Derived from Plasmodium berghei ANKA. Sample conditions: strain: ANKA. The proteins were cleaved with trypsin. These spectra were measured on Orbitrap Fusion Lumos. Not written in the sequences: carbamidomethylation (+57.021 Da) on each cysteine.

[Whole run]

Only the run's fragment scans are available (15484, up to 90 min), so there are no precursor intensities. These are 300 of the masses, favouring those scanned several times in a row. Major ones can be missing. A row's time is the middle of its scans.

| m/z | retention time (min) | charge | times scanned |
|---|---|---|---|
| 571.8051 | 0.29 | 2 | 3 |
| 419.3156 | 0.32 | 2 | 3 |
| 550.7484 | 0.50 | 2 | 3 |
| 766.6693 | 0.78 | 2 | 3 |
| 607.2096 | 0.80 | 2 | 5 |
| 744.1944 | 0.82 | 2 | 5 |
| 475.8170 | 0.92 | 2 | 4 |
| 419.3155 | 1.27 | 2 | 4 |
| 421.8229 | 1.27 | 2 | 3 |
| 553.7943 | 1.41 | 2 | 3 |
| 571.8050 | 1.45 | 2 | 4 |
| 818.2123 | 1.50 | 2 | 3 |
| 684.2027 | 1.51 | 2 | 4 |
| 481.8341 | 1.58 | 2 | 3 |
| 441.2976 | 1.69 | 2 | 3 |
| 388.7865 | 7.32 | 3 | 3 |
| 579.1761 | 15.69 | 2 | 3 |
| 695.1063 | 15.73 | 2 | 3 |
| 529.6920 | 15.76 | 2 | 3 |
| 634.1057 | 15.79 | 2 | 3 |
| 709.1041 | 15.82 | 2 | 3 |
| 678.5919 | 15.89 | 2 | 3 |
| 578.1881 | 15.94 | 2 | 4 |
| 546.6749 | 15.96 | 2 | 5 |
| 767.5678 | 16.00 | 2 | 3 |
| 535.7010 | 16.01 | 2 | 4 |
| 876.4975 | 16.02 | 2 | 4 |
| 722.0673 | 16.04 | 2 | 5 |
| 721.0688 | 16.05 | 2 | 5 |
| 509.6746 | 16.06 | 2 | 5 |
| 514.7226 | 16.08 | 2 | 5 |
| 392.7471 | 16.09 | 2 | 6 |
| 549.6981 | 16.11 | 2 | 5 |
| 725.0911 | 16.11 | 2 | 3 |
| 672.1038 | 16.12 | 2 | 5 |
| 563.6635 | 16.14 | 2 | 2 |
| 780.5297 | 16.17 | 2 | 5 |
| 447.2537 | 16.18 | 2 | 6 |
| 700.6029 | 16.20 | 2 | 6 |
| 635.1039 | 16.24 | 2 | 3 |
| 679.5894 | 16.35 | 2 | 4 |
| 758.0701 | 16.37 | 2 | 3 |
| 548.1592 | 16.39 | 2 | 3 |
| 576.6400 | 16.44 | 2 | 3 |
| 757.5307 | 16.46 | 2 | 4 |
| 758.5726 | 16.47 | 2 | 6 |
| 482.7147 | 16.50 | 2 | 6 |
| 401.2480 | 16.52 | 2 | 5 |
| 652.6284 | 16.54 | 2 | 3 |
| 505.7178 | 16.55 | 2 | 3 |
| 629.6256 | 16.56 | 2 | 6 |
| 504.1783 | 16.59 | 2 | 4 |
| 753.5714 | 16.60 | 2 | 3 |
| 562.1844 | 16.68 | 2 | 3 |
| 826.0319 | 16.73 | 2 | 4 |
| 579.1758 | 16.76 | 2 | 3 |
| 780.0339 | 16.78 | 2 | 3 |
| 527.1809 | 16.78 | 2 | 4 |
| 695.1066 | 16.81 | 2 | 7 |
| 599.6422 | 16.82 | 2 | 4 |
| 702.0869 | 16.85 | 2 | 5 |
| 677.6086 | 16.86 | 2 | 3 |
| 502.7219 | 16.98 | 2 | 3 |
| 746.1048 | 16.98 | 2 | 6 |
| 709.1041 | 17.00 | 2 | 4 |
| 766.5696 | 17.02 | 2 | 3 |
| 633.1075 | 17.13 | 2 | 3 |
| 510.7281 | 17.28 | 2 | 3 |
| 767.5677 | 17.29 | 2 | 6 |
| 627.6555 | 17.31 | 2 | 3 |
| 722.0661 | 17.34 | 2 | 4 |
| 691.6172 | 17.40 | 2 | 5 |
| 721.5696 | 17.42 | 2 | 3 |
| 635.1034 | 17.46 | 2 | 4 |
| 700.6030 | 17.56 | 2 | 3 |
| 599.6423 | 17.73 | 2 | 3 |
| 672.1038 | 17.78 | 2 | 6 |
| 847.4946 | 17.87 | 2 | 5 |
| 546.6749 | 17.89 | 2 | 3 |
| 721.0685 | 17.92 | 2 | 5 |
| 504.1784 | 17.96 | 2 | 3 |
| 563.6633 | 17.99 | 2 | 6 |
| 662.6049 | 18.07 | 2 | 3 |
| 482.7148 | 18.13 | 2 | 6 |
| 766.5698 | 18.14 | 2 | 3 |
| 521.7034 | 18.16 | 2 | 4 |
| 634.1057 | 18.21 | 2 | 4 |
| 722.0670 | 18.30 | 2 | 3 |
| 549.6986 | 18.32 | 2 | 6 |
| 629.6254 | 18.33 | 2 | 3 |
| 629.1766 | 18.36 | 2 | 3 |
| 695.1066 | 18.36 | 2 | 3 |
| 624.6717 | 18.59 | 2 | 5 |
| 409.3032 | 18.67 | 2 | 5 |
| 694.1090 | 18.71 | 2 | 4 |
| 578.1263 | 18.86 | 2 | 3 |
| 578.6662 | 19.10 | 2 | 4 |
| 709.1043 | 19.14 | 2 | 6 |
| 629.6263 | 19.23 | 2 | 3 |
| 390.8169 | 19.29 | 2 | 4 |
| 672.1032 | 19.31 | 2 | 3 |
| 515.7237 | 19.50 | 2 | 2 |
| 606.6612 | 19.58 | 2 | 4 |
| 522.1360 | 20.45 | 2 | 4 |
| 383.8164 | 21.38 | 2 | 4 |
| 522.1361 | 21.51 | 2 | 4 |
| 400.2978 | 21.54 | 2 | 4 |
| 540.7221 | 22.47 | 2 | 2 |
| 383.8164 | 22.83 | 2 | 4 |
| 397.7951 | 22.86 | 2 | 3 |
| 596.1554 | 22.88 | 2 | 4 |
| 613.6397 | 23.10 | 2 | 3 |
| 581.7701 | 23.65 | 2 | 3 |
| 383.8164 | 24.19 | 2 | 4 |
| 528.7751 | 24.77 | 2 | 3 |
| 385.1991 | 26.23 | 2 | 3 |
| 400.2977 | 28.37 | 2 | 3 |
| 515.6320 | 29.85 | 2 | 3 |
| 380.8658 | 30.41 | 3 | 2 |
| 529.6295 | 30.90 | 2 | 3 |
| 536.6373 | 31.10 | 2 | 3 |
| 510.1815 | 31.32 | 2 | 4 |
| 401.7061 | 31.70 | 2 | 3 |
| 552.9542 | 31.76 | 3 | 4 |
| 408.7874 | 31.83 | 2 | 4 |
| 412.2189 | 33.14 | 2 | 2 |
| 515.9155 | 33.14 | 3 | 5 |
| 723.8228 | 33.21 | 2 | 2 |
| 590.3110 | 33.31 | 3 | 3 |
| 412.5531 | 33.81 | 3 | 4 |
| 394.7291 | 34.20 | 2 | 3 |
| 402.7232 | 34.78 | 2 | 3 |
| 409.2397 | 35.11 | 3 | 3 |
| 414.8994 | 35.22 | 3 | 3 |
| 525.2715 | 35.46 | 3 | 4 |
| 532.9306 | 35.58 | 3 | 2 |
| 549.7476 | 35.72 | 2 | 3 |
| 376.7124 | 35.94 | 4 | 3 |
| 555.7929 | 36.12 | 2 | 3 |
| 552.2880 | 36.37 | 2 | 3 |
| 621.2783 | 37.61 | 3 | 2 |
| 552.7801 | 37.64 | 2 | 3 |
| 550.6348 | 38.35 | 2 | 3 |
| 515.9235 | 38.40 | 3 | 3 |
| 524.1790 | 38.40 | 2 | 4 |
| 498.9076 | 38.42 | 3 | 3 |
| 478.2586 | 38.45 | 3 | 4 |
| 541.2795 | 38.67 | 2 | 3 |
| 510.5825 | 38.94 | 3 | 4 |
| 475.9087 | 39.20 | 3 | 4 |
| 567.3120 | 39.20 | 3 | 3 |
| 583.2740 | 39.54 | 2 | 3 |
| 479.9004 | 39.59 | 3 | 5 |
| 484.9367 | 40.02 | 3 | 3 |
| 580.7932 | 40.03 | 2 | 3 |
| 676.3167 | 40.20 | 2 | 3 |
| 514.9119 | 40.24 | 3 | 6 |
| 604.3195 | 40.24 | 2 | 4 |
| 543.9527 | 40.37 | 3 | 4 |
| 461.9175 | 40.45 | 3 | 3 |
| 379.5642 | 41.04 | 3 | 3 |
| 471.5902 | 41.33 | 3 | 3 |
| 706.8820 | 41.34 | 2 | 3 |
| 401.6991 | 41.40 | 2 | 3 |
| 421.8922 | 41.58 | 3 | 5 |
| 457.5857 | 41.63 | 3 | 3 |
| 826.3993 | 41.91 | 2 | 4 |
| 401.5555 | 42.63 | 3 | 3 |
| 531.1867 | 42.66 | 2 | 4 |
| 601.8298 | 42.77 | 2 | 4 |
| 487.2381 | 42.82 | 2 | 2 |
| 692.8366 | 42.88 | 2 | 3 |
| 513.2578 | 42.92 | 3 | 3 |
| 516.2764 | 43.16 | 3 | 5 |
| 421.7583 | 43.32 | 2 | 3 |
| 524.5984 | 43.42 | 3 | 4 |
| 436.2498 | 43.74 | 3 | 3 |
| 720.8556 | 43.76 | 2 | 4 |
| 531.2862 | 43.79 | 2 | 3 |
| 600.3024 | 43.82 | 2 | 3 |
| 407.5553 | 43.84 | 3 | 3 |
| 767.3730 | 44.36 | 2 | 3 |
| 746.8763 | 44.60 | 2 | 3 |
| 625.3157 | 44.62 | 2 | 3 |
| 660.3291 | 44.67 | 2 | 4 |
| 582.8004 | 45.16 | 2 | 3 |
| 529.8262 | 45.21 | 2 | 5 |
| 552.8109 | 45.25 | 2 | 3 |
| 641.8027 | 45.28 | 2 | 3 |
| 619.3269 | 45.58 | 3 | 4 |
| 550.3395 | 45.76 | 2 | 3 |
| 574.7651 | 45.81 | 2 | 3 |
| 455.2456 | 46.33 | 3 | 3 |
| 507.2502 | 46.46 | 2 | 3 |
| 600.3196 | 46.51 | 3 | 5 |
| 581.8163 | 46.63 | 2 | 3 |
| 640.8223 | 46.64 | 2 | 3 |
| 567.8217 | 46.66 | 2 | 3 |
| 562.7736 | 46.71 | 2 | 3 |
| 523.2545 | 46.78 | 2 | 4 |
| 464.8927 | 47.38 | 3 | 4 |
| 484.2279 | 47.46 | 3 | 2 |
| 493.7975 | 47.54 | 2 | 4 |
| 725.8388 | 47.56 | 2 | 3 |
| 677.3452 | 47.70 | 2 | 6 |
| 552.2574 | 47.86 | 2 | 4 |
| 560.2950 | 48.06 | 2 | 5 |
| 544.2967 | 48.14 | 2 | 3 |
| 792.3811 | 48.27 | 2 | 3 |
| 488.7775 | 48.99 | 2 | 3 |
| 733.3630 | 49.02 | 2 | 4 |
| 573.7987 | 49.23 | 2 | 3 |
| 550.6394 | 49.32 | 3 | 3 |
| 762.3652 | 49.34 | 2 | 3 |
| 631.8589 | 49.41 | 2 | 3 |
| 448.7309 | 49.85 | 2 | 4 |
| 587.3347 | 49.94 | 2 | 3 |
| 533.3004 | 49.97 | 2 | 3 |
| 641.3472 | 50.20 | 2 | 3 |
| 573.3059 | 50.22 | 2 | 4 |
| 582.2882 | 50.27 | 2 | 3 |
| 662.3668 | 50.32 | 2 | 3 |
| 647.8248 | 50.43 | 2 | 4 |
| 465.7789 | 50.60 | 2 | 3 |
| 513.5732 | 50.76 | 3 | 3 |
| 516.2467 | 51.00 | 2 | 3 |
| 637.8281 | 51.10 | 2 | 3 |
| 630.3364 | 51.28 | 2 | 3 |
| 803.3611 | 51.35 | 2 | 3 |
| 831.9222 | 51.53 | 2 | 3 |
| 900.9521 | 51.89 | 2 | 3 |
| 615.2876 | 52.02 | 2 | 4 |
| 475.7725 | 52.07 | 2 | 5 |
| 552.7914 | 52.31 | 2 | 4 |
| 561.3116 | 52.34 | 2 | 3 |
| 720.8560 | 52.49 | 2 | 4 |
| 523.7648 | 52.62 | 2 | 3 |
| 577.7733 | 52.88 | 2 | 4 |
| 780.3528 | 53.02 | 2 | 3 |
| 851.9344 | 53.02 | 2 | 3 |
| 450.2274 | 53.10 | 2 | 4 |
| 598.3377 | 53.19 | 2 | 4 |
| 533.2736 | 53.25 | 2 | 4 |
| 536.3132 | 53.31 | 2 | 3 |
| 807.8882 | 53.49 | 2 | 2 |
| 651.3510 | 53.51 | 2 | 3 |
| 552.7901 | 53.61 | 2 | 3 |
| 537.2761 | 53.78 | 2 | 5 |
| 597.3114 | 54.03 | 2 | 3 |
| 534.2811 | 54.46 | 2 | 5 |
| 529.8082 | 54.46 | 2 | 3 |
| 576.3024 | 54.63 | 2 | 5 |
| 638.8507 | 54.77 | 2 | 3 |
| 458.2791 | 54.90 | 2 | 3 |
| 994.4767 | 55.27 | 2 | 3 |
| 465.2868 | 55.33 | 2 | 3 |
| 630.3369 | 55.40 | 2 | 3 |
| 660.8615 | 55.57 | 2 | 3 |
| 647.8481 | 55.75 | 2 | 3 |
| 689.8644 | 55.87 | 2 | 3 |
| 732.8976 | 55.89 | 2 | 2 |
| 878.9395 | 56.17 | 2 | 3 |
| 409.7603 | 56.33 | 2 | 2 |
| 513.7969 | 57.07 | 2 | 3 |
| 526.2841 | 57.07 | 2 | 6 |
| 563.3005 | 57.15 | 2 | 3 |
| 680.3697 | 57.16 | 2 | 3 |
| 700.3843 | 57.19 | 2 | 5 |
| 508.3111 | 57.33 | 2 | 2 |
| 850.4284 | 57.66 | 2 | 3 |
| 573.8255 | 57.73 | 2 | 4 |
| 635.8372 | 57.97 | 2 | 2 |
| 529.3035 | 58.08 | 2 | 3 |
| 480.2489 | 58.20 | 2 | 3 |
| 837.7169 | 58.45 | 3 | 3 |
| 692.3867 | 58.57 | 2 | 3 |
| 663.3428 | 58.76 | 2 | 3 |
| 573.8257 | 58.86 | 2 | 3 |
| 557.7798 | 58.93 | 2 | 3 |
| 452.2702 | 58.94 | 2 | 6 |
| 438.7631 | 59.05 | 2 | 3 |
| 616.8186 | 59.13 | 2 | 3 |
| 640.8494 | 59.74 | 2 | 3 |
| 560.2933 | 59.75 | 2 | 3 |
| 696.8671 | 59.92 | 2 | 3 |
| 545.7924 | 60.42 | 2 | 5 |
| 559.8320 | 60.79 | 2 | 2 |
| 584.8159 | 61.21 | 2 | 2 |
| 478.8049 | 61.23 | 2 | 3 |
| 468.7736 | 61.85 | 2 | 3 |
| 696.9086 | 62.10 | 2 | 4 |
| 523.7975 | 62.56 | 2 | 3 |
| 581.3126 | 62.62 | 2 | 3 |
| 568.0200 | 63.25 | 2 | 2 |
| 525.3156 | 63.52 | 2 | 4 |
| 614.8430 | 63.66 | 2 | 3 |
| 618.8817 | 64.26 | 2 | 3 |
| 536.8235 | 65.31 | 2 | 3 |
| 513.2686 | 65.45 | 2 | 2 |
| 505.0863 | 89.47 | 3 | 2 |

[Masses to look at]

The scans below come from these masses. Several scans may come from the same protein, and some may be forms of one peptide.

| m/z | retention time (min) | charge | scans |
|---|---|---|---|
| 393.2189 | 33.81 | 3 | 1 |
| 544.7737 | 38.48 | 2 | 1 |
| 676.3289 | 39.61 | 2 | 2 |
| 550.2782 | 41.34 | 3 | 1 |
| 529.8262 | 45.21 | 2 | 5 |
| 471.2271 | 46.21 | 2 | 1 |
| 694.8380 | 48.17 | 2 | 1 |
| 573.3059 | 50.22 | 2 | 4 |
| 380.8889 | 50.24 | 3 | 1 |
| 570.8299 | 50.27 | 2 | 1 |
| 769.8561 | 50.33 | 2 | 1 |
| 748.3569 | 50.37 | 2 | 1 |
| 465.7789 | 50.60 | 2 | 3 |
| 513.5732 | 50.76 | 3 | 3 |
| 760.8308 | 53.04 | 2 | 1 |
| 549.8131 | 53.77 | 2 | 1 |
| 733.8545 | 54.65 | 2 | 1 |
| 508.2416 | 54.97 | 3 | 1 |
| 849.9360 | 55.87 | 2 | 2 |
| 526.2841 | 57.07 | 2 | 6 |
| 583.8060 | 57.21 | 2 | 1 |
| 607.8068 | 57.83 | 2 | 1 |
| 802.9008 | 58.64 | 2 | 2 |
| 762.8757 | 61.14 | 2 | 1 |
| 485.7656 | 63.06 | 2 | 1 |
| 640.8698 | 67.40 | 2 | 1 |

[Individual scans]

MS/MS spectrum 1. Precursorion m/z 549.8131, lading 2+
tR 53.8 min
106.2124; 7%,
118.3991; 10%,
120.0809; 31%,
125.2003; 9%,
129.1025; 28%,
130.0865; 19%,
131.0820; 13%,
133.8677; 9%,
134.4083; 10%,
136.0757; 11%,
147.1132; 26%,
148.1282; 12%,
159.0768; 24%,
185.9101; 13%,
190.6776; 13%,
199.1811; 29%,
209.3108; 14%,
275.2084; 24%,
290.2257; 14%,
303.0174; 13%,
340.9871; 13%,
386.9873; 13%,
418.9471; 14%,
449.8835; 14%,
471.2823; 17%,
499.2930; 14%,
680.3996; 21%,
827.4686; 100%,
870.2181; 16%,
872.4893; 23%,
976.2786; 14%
Ranking:
  TGIFEYLKK, 99%
Protein: Uncharacterized protein (PBANKA_1365100, A0A509AYN3)
Assignments:
ion	m/z
y1	147.1132
y2	275.2084
y5	680.3996
y6	827.4686
y8++	499.2930
b2	159.0768
y1-H2O	129.1025
y1-NH3	130.0865
a2	131.0820
imm F	120.0809
imm Y	136.0757

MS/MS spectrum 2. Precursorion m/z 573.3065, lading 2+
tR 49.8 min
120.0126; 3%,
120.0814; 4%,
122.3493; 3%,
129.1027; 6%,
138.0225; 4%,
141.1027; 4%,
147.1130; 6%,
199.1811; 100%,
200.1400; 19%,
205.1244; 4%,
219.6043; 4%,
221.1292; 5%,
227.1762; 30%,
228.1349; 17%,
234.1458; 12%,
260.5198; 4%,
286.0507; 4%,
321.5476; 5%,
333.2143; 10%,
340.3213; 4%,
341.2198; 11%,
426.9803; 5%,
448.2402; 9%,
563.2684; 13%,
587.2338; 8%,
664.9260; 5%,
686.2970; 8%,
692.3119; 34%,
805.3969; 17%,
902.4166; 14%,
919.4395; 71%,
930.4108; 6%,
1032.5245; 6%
Ranking:
  LINLEDDVSK, 99%
Protein: LCCL domain-containing protein (PBANKA_1300700, A0A509API0)
Assignments:
ion	m/z
y1	147.1130
y2	234.1458
y3	333.2143
y4	448.2402
y5	563.2684
y6	692.3119
y7	805.3969
y8	919.4395
y9	1032.5245
b2	227.1762
b3	341.2198
y1-H2O	129.1027
y8-NH3	902.4166
a2	199.1811
int. IN-CO	200.1400
int. IN	228.1349

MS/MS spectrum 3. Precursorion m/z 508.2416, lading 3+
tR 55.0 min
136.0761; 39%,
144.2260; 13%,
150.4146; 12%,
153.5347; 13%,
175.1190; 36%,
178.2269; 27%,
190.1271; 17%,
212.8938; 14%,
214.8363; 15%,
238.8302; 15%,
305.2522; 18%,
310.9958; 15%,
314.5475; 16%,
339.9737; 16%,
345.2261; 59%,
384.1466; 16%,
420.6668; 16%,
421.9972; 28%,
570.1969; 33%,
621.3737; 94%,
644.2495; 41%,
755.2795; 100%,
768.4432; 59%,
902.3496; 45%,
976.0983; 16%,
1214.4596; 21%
Ranking:
  HGEMDGQFLYGIR, 90%
Protein: LCCL domain-containing protein (PBANKA_1300700, A0A509API0)
Assignments:
ion	m/z
y1	175.1190
y3	345.2261
y5	621.3737
y6	768.4432
b5	570.1969
b7	755.2795
b8	902.3496
imm Y	136.0761

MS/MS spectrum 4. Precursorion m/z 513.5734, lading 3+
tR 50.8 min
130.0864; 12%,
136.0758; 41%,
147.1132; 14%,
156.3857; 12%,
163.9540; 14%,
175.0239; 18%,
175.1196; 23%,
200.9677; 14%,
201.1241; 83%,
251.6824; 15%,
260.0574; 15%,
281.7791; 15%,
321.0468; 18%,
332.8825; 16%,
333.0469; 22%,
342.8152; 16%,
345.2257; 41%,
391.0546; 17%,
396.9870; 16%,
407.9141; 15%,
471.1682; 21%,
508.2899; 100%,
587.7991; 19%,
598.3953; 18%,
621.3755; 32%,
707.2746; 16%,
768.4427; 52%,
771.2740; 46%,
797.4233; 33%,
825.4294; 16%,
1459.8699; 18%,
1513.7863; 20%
Against scan 3, the neutral mass is about 16.00 Da heavier. Recurring here: scan 3's y1, y3, y5 and y6. Shifted by that mass: scan 3's b7 to 771.2740.
Ranking:
  HGEM(+15.99)DGQFLYGIR, 99%
Protein: LCCL domain-containing protein (PBANKA_1300700, A0A509API0)
Assignments:
ion	m/z
y1	175.1196
y3	345.2257
y4	508.2899
y5	621.3755
y6	768.4427
b4	471.1682
b7	771.2740
b7-CH4SO	707.2746
imm Y	136.0758

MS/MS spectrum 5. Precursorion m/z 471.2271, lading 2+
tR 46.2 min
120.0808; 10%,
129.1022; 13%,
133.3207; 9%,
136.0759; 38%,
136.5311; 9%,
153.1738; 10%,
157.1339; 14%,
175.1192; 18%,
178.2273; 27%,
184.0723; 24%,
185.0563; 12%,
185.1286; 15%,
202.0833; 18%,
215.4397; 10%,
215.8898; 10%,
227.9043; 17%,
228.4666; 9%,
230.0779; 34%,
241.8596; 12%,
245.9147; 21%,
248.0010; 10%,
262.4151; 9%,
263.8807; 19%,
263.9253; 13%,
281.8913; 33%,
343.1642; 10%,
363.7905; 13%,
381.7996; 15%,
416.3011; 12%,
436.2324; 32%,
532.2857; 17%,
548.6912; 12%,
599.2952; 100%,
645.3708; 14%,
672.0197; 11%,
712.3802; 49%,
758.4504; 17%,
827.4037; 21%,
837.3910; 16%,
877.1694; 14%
Ranking:
  NDLYNFR, 98%
Protein: Uncharacterized protein (PBANKA_1365100, A0A509AYN3)
Assignments:
ion	m/z
y1	175.1192
y3	436.2324
y4	599.2952
y5	712.3802
y6	827.4037
b2	230.0779
b3	343.1642
a2	202.0833
imm F	120.0808
imm Y	136.0759

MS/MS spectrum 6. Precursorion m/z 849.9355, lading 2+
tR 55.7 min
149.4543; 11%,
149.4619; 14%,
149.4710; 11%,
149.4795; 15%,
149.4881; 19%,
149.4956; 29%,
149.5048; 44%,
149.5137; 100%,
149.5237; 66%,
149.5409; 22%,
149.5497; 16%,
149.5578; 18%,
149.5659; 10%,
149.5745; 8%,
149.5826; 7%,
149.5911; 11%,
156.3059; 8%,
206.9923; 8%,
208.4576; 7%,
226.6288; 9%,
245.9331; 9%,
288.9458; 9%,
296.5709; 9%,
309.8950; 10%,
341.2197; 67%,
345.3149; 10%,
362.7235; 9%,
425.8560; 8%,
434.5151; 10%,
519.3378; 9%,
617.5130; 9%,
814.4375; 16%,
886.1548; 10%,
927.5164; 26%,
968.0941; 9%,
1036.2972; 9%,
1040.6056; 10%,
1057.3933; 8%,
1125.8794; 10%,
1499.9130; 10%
Ranking:
  TNSNNQIISALSDPPK, 90%
Protein: LCCL domain-containing protein (PBANKA_1300700, A0A509API0)
Assignments:
ion	m/z
y3	341.2197
y8	814.4375
y9	927.5164
y10	1040.6056

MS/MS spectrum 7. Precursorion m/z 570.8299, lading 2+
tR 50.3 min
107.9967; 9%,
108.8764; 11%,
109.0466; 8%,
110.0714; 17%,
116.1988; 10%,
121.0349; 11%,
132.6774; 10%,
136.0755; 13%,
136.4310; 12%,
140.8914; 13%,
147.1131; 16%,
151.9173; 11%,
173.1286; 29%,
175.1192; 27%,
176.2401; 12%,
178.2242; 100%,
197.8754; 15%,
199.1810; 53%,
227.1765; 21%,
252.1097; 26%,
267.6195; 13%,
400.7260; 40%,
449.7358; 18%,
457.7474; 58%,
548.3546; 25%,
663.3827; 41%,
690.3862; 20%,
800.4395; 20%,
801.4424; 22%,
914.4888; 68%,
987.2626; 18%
Ranking:
  IINHDFLLR, 99%
Protein: Uncharacterized protein (PBANKA_1365100, A0A509AYN3)
Assignments:
ion	m/z
y1	175.1192
y4	548.3546
y5	663.3827
y6	800.4395
y6++	400.7260
y7	914.4888
y7++	457.7474
b2	227.1765
a2	199.1810
int. NH	252.1097
imm H	110.0714

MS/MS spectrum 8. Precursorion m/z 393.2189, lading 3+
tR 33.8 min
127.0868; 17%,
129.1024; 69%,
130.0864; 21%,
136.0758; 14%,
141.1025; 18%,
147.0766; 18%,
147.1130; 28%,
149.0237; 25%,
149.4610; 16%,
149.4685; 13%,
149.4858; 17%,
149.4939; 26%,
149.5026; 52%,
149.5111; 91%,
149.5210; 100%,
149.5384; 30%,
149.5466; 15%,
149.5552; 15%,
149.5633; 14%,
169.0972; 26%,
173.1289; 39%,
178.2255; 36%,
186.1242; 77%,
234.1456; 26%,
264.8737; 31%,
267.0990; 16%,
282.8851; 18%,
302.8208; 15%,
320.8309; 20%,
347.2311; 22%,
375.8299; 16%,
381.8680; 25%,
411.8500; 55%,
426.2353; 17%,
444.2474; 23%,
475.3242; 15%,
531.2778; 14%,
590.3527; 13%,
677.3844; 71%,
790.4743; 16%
Ranking:
  NVSSISDKLSK, 99%
Protein: LCCL domain-containing protein (PBANKA_1300700, A0A509API0)
Assignments:
ion	m/z
y1	147.1130
y2	234.1456
y3	347.2311
y4	475.3242
y5	590.3527
y6	677.3844
y7	790.4743
y1-H2O	129.1024
y1-NH3	130.0864
a2	186.1242
int. ISDK	444.2474

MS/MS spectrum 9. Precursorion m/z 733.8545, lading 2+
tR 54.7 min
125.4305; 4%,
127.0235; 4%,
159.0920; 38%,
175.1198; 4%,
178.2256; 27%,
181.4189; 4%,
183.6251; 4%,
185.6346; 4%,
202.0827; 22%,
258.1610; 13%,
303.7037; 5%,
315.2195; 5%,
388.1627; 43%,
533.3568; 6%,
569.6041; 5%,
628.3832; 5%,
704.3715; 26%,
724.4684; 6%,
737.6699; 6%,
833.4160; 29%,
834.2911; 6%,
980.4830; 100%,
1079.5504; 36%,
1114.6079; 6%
Ranking:
  SNWVFESNSQIR, 99%
Protein: LCCL domain-containing protein (PBANKA_1300700, A0A509API0)
Assignments:
ion	m/z
y1	175.1198
y6	704.3715
y7	833.4160
y8	980.4830
y9	1079.5504
b2	202.0827
b3	388.1627
imm W	159.0920

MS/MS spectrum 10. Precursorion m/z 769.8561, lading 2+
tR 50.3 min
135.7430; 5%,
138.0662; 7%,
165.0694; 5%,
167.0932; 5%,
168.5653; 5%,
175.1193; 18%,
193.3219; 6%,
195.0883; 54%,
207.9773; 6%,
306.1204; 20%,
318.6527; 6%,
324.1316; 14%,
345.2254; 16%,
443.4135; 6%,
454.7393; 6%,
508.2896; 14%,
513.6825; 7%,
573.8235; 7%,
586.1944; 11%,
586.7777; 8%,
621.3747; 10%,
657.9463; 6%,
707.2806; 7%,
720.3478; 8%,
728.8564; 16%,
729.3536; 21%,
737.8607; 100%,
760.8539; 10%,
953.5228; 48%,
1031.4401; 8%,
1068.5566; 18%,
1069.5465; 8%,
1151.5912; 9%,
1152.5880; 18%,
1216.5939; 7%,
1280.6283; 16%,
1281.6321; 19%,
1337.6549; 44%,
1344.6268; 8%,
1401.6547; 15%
The same neutral mass as scan 4, at another charge and at about the same time. Shared peaks include that scan's y1, y3, y4 and y5.
Ranking:
  HGEM(+15.99)DGQFLYGIR, 99%
Protein: LCCL domain-containing protein (PBANKA_1300700, A0A509API0)
Assignments:
ion	m/z
y1	175.1193
y3	345.2254
y4	508.2896
y5	621.3747
y8	953.5228
y9	1068.5566
y11	1344.6268
y12	1401.6547
b2	195.0883
b3	324.1316
b5	586.1944
y10-CH4SO	1151.5912
y11-CH4SO	1280.6283
y12-CH4SO	1337.6549
b3-H2O	306.1204
b7-CH4SO	707.2806
a2	167.0932
precursor-CH4SO++	737.8607
precursor-H2O++	760.8539
y11-CH4SO isotope	1281.6321

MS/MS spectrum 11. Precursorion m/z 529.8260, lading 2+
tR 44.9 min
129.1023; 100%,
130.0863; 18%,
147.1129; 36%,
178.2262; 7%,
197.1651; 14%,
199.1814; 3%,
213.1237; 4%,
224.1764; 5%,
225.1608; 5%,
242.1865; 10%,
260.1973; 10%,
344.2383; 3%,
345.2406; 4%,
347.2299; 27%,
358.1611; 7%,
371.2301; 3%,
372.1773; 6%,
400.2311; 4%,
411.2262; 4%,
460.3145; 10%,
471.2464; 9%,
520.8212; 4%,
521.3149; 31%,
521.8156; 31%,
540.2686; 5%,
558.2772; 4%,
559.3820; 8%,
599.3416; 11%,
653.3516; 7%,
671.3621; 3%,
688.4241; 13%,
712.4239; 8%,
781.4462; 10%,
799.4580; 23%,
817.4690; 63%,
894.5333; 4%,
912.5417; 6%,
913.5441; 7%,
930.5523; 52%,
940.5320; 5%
Ranking:
  KLEEVISIK, 99%
Protein: LCCL domain-containing protein (PBANKA_1300700, A0A509API0)
Assignments:
ion	m/z
y1	147.1129
y2	260.1973
y3	347.2299
y4	460.3145
y5	559.3820
y6	688.4241
y7	817.4690
y8	930.5523
b2	242.1865
b3	371.2301
b5	599.3416
b6	712.4239
b7	799.4580
b7++	400.2311
b8	912.5417
y1-H2O	129.1023
y1-NH3	130.0863
b2-H2O	224.1764
b2-NH3	225.1608
b7-H2O	781.4462
b8-H2O	894.5333
precursor-H2O++	520.8212
precursor-NH3++	521.3149
int. EEV	358.1611
int. LEE	372.1773
int. LEEV	471.2464
precursor-NH3++ isotope	521.8156

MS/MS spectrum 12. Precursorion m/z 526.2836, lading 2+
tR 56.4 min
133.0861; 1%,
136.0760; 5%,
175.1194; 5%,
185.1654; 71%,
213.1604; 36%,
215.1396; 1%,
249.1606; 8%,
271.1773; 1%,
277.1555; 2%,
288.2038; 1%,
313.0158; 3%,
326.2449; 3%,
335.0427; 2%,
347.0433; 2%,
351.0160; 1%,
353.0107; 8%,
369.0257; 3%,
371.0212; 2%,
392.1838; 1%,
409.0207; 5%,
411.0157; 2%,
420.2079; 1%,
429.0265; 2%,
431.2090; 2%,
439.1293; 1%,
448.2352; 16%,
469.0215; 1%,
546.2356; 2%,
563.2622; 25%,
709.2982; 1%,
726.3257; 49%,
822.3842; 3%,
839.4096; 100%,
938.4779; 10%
Ranking:
  LVLYDCLR, 99%
Protein: LCCL domain-containing protein (PBANKA_1300700, A0A509API0)
Assignments:
ion	m/z
y1	175.1194
y2	288.2038
y3	448.2352
y4	563.2622
y5	726.3257
y6	839.4096
y6++	420.2079
y7	938.4779
b2	213.1604
b3	326.2449
y2-NH3	271.1773
y3-NH3	431.2090
y4-NH3	546.2356
y5-NH3	709.2982
y6-NH3	822.3842
a2	185.1654
int. LY-CO	249.1606
int. LY	277.1555
int. LYD	392.1838
int. YDC	439.1293
imm Y	136.0760

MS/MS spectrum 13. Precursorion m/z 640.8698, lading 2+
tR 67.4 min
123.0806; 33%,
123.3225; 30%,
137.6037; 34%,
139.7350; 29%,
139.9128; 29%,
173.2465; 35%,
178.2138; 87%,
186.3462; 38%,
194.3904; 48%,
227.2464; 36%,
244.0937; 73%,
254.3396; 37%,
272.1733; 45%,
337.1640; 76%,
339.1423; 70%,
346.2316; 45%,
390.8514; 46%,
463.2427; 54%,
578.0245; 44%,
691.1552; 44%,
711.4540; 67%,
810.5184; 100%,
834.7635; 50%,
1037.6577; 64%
Ranking:
  NENIVNVLLPR, 90%
Protein: Uncharacterized protein (PBANKA_1365100, A0A509AYN3)
Assignments:
ion	m/z
y2	272.1733
y6	711.4540
y7	810.5184
y9	1037.6577
b2	244.0937

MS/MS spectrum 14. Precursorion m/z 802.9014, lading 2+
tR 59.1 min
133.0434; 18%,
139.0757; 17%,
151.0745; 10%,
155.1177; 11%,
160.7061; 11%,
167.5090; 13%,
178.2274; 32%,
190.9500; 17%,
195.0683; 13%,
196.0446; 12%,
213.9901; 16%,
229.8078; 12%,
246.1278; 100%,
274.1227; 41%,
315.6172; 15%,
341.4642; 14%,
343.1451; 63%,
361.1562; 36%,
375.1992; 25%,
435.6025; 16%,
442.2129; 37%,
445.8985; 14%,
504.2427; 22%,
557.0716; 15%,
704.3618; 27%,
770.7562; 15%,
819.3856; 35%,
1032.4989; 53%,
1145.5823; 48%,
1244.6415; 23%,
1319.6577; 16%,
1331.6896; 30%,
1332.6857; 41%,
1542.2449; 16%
Ranking:
  CLSVINVDSLENNK, 99%
Protein: LCCL domain-containing protein (PBANKA_1300700, A0A509API0)
Assignments:
ion	m/z
y3	375.1992
y4	504.2427
y6	704.3618
y7	819.3856
y9	1032.4989
y10	1145.5823
y11	1244.6415
y12	1331.6896
b2	274.1227
b3	361.1562
b3-H2O	343.1451
b4-H2O	442.2129
a1	133.0434
a2	246.1278
y12 isotope	1332.6857

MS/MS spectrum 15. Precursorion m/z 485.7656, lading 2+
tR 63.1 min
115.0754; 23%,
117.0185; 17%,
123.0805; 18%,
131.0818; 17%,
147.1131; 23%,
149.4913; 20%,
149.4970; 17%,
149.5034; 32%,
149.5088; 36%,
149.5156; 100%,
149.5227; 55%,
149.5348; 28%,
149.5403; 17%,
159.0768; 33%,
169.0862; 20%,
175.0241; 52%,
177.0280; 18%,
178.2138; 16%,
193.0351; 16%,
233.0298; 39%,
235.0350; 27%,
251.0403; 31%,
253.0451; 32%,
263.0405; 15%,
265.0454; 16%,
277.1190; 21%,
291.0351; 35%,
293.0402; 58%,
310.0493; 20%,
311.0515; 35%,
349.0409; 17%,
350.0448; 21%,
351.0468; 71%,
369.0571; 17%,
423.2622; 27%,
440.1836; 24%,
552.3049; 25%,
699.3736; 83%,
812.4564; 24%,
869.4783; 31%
Against scan 1, this peptide measures about 128.09 Da lighter. The peaks in common include that scan's b2 and y1. Shifted by that mass: that scan's y5 to 552.3049 (y4 here), y6 to 699.3736 (y5 here).
Ranking:
  TGIFEYLK, 99%
Protein: Uncharacterized protein (PBANKA_1365100, A0A509AYN3)
Assignments:
ion	m/z
y1	147.1131
y3	423.2622
y4	552.3049
y5	699.3736
y6	812.4564
y7	869.4783
b2	159.0768
a2	131.0818
int. FEY	440.1836

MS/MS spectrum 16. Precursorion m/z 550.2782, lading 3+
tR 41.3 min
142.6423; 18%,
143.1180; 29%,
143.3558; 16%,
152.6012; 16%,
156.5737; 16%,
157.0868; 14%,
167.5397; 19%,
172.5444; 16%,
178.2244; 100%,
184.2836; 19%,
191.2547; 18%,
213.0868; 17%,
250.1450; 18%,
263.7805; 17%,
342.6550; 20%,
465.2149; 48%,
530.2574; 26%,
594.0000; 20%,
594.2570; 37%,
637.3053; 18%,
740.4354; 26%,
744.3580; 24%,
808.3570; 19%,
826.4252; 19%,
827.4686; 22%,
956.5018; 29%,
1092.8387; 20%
Ranking:
  GLLKDNVTDVEGNM(+15.99)K, 90%
Protein: Uncharacterized protein (PBANKA_1365100, A0A509AYN3)
Assignments:
ion	m/z
y4	465.2149
y5	594.2570
y7	808.3570
b7	740.4354
b9	956.5018
y5-CH4SO	530.2574
y7-CH4SO	744.3580
a2	143.1180

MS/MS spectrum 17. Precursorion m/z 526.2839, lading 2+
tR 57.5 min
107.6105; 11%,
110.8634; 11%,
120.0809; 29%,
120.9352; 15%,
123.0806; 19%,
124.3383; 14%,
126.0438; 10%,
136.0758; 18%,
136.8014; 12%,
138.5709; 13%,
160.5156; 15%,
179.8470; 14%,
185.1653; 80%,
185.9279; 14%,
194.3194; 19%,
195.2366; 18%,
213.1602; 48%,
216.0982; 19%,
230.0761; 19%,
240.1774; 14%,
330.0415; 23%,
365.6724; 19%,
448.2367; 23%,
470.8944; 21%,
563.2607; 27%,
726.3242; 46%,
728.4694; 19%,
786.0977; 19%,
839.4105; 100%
The same precursor as scan 12. The peaks in common include that scan's b2, y3, y4, y5 and y6.
Ranking:
  LVLYDCLR, 99%
Protein: LCCL domain-containing protein (PBANKA_1300700, A0A509API0)
Assignments:
ion	m/z
y3	448.2367
y4	563.2607
y5	726.3242
y6	839.4105
b2	213.1602
a2	185.1653
imm Y	136.0758

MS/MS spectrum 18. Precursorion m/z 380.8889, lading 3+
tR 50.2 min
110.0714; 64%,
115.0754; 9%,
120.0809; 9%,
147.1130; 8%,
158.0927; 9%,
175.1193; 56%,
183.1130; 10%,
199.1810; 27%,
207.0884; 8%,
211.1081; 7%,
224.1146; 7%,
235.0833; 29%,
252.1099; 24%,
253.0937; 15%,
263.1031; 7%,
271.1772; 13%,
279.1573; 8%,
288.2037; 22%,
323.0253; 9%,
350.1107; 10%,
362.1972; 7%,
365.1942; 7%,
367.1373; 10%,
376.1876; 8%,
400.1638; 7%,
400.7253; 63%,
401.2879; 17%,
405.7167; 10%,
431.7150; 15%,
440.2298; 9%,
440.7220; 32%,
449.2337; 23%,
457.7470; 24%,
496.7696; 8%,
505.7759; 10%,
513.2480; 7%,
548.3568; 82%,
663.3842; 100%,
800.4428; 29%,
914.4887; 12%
The same neutral mass as scan 7, in a different charge state and at about the same time. The peaks in common include scan 7's y1, y4, y5, y6, y6++, y7 and y7++.
Ranking:
  IINHDFLLR, 99%
Protein: Uncharacterized protein (PBANKA_1365100, A0A509AYN3)
Assignments:
ion	m/z
y1	175.1193
y2	288.2037
y3	401.2879
y4	548.3568
y5	663.3842
y6	800.4428
y6++	400.7253
y7	914.4887
y7++	457.7470
y1-NH3	158.0927
y2-NH3	271.1772
y7-NH3++	449.2337
y8-NH3++	505.7759
a2	199.1810
int. NH-CO	224.1146
int. NH	252.1099
int. HD	253.0937
int. DF	263.1031
int. INH	365.1942
int. NHD	367.1373
int. DFL	376.1876
int. HDF	400.1638
int. HDFL	513.2480
imm H	110.0714
imm F	120.0809

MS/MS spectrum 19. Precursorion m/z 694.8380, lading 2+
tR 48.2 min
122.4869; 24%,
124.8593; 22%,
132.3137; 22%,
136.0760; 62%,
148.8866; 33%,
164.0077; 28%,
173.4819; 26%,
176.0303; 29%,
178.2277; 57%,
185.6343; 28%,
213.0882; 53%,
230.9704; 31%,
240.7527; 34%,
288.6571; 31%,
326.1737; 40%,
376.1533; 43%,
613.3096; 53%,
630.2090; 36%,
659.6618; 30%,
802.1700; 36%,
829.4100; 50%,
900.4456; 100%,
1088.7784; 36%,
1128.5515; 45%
Ranking:
  YPDIAINDENPK, 90%
Protein: Uncharacterized protein (PBANKA_1365100, A0A509AYN3)
Assignments:
ion	m/z
y7	829.4100
y8	900.4456
y10	1128.5515
y11++	613.3096
b3	376.1533
int. PDI	326.1737
imm Y	136.0760

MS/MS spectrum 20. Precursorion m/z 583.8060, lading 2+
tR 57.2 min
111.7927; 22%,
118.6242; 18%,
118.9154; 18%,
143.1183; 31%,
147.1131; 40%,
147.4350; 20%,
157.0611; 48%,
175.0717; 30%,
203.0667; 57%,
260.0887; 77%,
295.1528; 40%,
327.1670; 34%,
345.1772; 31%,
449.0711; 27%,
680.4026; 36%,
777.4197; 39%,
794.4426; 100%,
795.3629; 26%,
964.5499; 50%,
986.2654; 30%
Ranking:
  SDGLNSFSLVK, 99%
Protein: Uncharacterized protein (PBANKA_1365100, A0A509AYN3)
Assignments:
ion	m/z
y1	147.1131
y6	680.4026
y7	794.4426
y9	964.5499
b2	203.0667
b3	260.0887
y7-NH3	777.4197
a2	175.0717

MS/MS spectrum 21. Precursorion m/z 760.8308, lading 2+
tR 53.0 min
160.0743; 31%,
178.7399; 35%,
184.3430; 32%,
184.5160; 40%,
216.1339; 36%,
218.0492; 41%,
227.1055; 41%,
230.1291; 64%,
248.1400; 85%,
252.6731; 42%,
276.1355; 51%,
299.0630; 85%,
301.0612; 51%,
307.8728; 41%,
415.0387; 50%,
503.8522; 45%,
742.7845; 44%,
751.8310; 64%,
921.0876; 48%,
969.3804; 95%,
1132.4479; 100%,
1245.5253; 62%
Ranking:
  QFIYDDNEFSDK, 90%
Protein: Uncharacterized protein (PBANKA_1365100, A0A509AYN3)
Assignments:
ion	m/z
y8	969.3804
y9	1132.4479
y10	1245.5253
b2	276.1355
a2	248.1400
precursor-H2O++	751.8310

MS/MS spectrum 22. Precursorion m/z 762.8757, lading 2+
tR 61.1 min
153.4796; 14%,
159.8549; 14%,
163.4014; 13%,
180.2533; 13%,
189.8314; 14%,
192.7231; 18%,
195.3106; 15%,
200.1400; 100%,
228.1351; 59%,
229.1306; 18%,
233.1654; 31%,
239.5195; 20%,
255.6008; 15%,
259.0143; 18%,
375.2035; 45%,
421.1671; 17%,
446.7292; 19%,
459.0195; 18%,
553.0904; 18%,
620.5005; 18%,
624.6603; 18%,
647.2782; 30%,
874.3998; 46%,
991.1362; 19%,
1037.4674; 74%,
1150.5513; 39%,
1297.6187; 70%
Ranking:
  NIFLYNINDENR, 90%
Protein: Uncharacterized protein (PBANKA_1365100, A0A509AYN3)
Assignments:
ion	m/z
y5	647.2782
y7	874.3998
y8	1037.4674
y9	1150.5513
y10	1297.6187
b2	228.1351
b3	375.2035
a2	200.1400

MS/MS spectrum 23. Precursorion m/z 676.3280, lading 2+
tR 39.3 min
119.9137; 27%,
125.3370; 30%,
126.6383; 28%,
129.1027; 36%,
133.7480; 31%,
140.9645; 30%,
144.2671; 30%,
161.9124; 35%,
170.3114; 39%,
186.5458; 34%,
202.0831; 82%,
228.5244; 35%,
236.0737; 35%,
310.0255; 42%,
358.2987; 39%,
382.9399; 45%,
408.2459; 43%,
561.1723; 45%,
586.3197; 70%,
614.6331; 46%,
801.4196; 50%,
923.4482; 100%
Ranking:
  NSNLYSSPNDIK, 90%
Protein: Uncharacterized protein (PBANKA_1365100, A0A509AYN3)
Assignments:
ion	m/z
y5	586.3197
y8	923.4482
b2	202.0831
y1-H2O	129.1027

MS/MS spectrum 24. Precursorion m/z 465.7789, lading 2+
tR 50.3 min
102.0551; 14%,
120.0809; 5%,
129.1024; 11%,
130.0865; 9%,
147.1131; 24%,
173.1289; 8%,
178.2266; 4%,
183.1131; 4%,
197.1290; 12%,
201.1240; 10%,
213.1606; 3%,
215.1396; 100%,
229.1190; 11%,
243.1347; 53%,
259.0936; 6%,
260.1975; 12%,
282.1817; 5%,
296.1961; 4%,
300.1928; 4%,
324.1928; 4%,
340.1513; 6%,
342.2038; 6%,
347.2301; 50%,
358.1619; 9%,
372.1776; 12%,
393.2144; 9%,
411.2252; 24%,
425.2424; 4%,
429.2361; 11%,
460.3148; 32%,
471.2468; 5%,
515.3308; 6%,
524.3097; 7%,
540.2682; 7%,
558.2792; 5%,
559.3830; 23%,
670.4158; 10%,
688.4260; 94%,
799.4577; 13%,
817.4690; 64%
Relative to scan 11, this peptide measures about 128.09 Da lighter. Shared peaks include scan 11's y1, y2, y3, y4, y5, y6 and y7. Moved by the same mass: that scan's b3 to 243.1347 (b2 here), b5 to 471.2468 (b4 here).
Ranking:
  LEEVISIK, 99%
Protein: LCCL domain-containing protein (PBANKA_1300700, A0A509API0)
Assignments:
ion	m/z
y1	147.1131
y2	260.1975
y3	347.2301
y4	460.3148
y5	559.3830
y6	688.4260
y7	817.4690
b2	243.1347
b3	372.1776
b4	471.2468
y1-H2O	129.1024
y1-NH3	130.0865
y6-H2O	670.4158
y7-H2O	799.4577
a2	215.1396
int. IS-CO	173.1289
int. IS-H2O	183.1131
int. IS	201.1240
int. VI	213.1606
int. EV	229.1190
int. EE	259.0936
int. VIS-H2O	282.1817
int. VIS	300.1928
int. EVI-H2O	324.1928
int. EEV-H2O	340.1513
int. EVI	342.2038
int. EEV	358.1619
int. EVIS	429.2361
imm E	102.0551

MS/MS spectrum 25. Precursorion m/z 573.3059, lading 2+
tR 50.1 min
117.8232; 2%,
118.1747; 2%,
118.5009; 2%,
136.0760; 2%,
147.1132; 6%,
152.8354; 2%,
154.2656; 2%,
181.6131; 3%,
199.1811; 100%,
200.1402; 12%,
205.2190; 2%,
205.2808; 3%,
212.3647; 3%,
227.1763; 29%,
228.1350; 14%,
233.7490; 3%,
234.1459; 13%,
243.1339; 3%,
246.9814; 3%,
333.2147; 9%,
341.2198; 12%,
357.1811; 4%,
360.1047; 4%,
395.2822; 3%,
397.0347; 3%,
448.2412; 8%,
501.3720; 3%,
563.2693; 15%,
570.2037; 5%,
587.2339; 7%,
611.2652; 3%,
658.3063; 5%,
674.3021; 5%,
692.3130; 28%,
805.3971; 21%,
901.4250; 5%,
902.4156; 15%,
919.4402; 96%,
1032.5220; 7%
The same precursor as scan 2 and at about the same time. The peaks in common include scan 2's y2, y3, y4, y5, y6, y7, y8 and y9.
Ranking:
  LINLEDDVSK, 99%
Protein: LCCL domain-containing protein (PBANKA_1300700, A0A509API0)
Assignments:
ion	m/z
y1	147.1132
y2	234.1459
y3	333.2147
y4	448.2412
y5	563.2693
y6	692.3130
y7	805.3971
y8	919.4402
y9	1032.5220
b2	227.1763
b3	341.2198
y6-H2O	674.3021
y8-H2O	901.4250
y8-NH3	902.4156
a2	199.1811
int. IN-CO	200.1402
int. IN	228.1350
int. LE	243.1339
int. NLE	357.1811
int. EDD	360.1047

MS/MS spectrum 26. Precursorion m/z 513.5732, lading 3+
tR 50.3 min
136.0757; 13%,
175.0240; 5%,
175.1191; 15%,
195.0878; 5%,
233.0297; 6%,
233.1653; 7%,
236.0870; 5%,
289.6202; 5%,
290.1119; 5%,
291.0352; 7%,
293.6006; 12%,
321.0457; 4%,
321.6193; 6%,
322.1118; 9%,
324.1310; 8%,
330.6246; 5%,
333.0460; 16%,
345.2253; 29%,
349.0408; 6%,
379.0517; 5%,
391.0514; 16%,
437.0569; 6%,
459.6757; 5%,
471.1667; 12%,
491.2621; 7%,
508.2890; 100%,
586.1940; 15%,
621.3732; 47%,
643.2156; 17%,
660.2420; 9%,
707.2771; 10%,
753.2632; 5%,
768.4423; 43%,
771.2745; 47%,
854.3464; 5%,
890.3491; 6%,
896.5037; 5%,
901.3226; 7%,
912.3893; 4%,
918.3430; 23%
Same neutral mass as scan 10, in a different charge state and at about the same time. Shared peaks include that scan's b2, b3, b5, y1, y3, y4 and y5.
Ranking:
  HGEM(+15.99)DGQFLYGIR, 99%
Protein: LCCL domain-containing protein (PBANKA_1300700, A0A509API0)
Assignments:
ion	m/z
y1	175.1191
y3	345.2253
y4	508.2890
y5	621.3732
y6	768.4423
y7	896.5037
b2	195.0878
b3	324.1310
b4	471.1667
b4++	236.0870
b5	586.1940
b5++	293.6006
b6	643.2156
b6++	322.1118
b7	771.2745
b8	918.3430
b8++	459.6757
y4-NH3	491.2621
b7-CH4SO	707.2771
b7-H2O	753.2632
b8-CH4SO	854.3464
b8-NH3	901.3226
a8	890.3491
imm Y	136.0757

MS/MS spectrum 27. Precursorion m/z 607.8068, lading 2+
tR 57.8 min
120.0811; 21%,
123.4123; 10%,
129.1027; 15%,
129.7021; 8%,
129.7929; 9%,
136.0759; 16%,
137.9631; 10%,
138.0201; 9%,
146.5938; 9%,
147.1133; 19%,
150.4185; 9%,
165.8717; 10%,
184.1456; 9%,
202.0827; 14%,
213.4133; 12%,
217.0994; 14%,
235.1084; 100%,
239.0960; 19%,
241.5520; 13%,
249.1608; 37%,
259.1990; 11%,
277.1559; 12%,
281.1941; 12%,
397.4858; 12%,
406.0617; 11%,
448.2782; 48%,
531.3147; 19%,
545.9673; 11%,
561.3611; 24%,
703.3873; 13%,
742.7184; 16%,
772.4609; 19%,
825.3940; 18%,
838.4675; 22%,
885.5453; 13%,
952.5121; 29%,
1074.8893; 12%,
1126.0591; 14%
Ranking:
  DFNNYISTIK, 99%
Protein: Uncharacterized protein (PBANKA_1365100, A0A509AYN3)
Assignments:
ion	m/z
y1	147.1133
y4	448.2782
y5	561.3611
y7	838.4675
y8	952.5121
y1-H2O	129.1027
a2	235.1084
int. YI-CO	249.1608
int. YI	277.1559
imm F	120.0811
imm Y	136.0759

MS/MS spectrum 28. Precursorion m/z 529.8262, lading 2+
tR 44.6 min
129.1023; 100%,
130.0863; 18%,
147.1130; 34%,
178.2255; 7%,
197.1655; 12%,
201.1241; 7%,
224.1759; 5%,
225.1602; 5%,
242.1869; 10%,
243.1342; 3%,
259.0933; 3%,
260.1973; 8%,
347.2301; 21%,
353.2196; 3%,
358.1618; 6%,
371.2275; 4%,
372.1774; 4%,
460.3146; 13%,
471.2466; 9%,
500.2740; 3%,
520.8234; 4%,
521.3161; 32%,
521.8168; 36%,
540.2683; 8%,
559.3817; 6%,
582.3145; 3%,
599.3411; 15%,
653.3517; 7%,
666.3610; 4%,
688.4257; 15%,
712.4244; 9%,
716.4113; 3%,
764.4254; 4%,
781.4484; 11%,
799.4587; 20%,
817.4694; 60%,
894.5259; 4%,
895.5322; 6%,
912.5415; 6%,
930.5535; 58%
Same precursor as scan 11 and at about the same time. Recurring here: that scan's y1, y2, y3, y4, y5, y6, y7 and y8.
Ranking:
  KLEEVISIK, 99%
Protein: LCCL domain-containing protein (PBANKA_1300700, A0A509API0)
Assignments:
ion	m/z
y1	147.1130
y2	260.1973
y3	347.2301
y4	460.3146
y5	559.3817
y6	688.4257
y7	817.4694
y8	930.5535
b2	242.1869
b3	371.2275
b4	500.2740
b5	599.3411
b6	712.4244
b7	799.4587
b8	912.5415
y1-H2O	129.1023
y1-NH3	130.0863
b2-H2O	224.1759
b2-NH3	225.1602
b3-H2O	353.2196
b5-NH3	582.3145
b7-H2O	781.4484
b8-H2O	894.5259
precursor-H2O++	520.8234
precursor-NH3++	521.3161
int. IS	201.1241
int. LE	243.1342
int. EE	259.0933
int. EEV	358.1618
int. LEE	372.1774
int. LEEV	471.2466
precursor-NH3++ isotope	521.8168

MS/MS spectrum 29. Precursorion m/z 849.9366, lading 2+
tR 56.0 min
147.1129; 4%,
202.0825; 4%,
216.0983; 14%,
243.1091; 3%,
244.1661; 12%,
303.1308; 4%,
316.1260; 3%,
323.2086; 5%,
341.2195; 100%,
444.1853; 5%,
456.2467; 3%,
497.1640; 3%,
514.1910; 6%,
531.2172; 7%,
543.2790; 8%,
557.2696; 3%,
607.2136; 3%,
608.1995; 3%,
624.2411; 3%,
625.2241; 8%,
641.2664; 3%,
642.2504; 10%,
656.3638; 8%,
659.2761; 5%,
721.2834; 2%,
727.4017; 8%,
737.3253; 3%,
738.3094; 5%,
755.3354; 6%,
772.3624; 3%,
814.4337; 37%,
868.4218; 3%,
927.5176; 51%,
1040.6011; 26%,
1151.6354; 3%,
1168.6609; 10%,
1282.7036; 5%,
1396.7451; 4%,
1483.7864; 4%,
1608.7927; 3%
The same precursor as scan 6 and at about the same time. Shared peaks include that scan's y3, y8, y9 and y10.
Ranking:
  TNSNNQIISALSDPPK, 99%
Protein: LCCL domain-containing protein (PBANKA_1300700, A0A509API0)
Assignments:
ion	m/z
y1	147.1129
y2	244.1661
y3	341.2195
y4	456.2467
y5	543.2790
y6	656.3638
y7	727.4017
y8	814.4337
y9	927.5176
y10	1040.6011
y11	1168.6609
y12	1282.7036
y13	1396.7451
y14	1483.7864
b2	216.0983
b3	303.1308
b5	531.2172
b6	659.2761
b7	772.3624
y3-H2O	323.2086
y11-NH3	1151.6354
b5-NH3	514.1910
b6-H2O	641.2664
b6-NH3	642.2504
b7-NH3	755.3354
b8-NH3	868.4218
int. NS	202.0825
int. NQ	243.1091
int. NSN	316.1260
int. SNNQ	444.1853

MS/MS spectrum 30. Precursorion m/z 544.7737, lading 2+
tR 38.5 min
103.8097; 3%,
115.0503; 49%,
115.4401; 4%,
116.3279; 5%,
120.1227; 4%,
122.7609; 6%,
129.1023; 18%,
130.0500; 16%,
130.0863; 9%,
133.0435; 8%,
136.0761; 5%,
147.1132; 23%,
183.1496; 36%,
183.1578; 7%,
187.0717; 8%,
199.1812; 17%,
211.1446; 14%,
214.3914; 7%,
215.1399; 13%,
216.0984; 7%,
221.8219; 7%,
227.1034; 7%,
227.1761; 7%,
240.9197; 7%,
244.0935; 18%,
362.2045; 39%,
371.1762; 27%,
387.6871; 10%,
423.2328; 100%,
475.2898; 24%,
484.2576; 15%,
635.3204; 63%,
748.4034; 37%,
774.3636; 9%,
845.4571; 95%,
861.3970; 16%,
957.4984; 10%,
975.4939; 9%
Ranking:
  GGEPLCISQK, 99%
Protein: LCCL domain-containing protein (PBANKA_1300700, A0A509API0)
Assignments:
ion	m/z
y1	147.1132
y3	362.2045
y4	475.2898
y5	635.3204
y6	748.4034
y7	845.4571
y7++	423.2328
b2	115.0503
b3	244.0935
y1-H2O	129.1023
y1-NH3	130.0863
a3	216.0984
int. PL-CO	183.1496
int. GE	187.0717
int. PL	211.1446
int. EP	227.1034
int. PLC	371.1762
int. PLCI	484.2576
imm C(cam)	133.0435

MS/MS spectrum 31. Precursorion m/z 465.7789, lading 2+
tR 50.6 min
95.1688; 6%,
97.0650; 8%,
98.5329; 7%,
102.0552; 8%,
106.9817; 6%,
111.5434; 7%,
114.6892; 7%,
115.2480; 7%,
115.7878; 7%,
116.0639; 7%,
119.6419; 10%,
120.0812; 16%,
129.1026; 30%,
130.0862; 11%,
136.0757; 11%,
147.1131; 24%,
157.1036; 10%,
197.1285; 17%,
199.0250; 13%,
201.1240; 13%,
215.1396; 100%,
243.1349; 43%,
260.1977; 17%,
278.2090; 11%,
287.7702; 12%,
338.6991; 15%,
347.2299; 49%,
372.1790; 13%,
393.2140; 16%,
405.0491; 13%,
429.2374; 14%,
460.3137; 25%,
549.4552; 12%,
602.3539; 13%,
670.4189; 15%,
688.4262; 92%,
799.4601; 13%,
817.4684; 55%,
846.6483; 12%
Same precursor as scan 24 and at about the same time. Recurring here: scan 24's b2, b3, y1, y2, y3, y4, y6 and y7.
Ranking:
  LEEVISIK, 99%
Protein: LCCL domain-containing protein (PBANKA_1300700, A0A509API0)
Assignments:
ion	m/z
y1	147.1131
y2	260.1977
y3	347.2299
y4	460.3137
y6	688.4262
y7	817.4684
b2	243.1349
b3	372.1790
y1-H2O	129.1026
y1-NH3	130.0862
y6-H2O	670.4189
y7-H2O	799.4601
a2	215.1396
int. IS	201.1240
int. EVIS	429.2374
imm E	102.0552

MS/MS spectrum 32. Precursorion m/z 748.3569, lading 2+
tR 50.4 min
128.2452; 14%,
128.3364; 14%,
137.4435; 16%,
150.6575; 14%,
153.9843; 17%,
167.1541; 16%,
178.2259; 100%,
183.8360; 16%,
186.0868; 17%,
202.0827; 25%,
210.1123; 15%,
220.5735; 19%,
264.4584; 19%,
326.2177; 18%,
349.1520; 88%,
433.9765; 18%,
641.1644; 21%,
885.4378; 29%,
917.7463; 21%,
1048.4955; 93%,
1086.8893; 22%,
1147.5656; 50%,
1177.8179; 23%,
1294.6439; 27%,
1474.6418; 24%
Ranking:
  NSFVYSSYSSLNK, 90%
Protein: Uncharacterized protein (PBANKA_1365100, A0A509AYN3)
Assignments:
ion	m/z
y8	885.4378
y9	1048.4955
y10	1147.5656
y11	1294.6439
b2	202.0827
b3	349.1520

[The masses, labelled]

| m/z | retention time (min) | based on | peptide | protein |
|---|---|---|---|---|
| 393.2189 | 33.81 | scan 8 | NVSSISDKLSK | LCCL domain-containing protein (A0A509API0) |
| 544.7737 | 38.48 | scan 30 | GGEPLCISQK | LCCL domain-containing protein (A0A509API0) |
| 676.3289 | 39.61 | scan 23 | NSNLYSSPNDIK | Uncharacterized protein (A0A509AYN3) |
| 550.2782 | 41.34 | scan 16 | GLLKDNVTDVEGNM(+15.99)K | Uncharacterized protein (A0A509AYN3) |
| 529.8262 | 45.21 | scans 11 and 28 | KLEEVISIK | LCCL domain-containing protein (A0A509API0) |
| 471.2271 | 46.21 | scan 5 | NDLYNFR | Uncharacterized protein (A0A509AYN3) |
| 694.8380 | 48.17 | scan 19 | YPDIAINDENPK | Uncharacterized protein (A0A509AYN3) |
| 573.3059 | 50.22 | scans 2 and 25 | LINLEDDVSK | LCCL domain-containing protein (A0A509API0) |
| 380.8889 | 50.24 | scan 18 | IINHDFLLR | Uncharacterized protein (A0A509AYN3) |
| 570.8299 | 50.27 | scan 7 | IINHDFLLR | Uncharacterized protein (A0A509AYN3) |
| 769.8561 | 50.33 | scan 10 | HGEM(+15.99)DGQFLYGIR | LCCL domain-containing protein (A0A509API0) |
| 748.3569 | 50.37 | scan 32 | NSFVYSSYSSLNK | Uncharacterized protein (A0A509AYN3) |
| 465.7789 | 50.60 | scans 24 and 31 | LEEVISIK | LCCL domain-containing protein (A0A509API0) |
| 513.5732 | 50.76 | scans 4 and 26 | HGEM(+15.99)DGQFLYGIR | LCCL domain-containing protein (A0A509API0) |
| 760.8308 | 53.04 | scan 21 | QFIYDDNEFSDK | Uncharacterized protein (A0A509AYN3) |
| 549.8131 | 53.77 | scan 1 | TGIFEYLKK | Uncharacterized protein (A0A509AYN3) |
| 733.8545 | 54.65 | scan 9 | SNWVFESNSQIR | LCCL domain-containing protein (A0A509API0) |
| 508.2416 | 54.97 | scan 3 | HGEMDGQFLYGIR | LCCL domain-containing protein (A0A509API0) |
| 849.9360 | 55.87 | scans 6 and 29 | TNSNNQIISALSDPPK | LCCL domain-containing protein (A0A509API0) |
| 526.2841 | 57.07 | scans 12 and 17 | LVLYDCLR | LCCL domain-containing protein (A0A509API0) |
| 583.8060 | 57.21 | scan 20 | SDGLNSFSLVK | Uncharacterized protein (A0A509AYN3) |
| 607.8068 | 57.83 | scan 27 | DFNNYISTIK | Uncharacterized protein (A0A509AYN3) |
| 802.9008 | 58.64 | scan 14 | CLSVINVDSLENNK | LCCL domain-containing protein (A0A509API0) |
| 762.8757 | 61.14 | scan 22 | NIFLYNINDENR | Uncharacterized protein (A0A509AYN3) |
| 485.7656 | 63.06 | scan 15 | TGIFEYLK | Uncharacterized protein (A0A509AYN3) |
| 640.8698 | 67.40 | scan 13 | NENIVNVLLPR | Uncharacterized protein (A0A509AYN3) |

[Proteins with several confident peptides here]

- Scans 1, 5, 7, 13, 15, 16, 18, 19, 20, 21, 22, 23, 27 and 32: 13 peptides of Uncharacterized protein (PBANKA_1365100, A0A509AYN3). These scans cover residues 276-284, 352-360, 489-512, 721-731, 821-835, 867-876, 926-936, 1085-1097, 1121-1132, 1336-1347 and 1395-1401 of its 1469 residues.
- Scans 2, 3, 4, 6, 8, 9, 10, 11, 12, 14, 17, 24, 25, 26, 28, 29, 30 and 31: 10 peptides of LCCL domain-containing protein (PBANKA_1300700, A0A509API0). These scans cover residues 134-142, 216-253, 262-273, 277-286, 417-429 and 474-494 of its 1615 residues.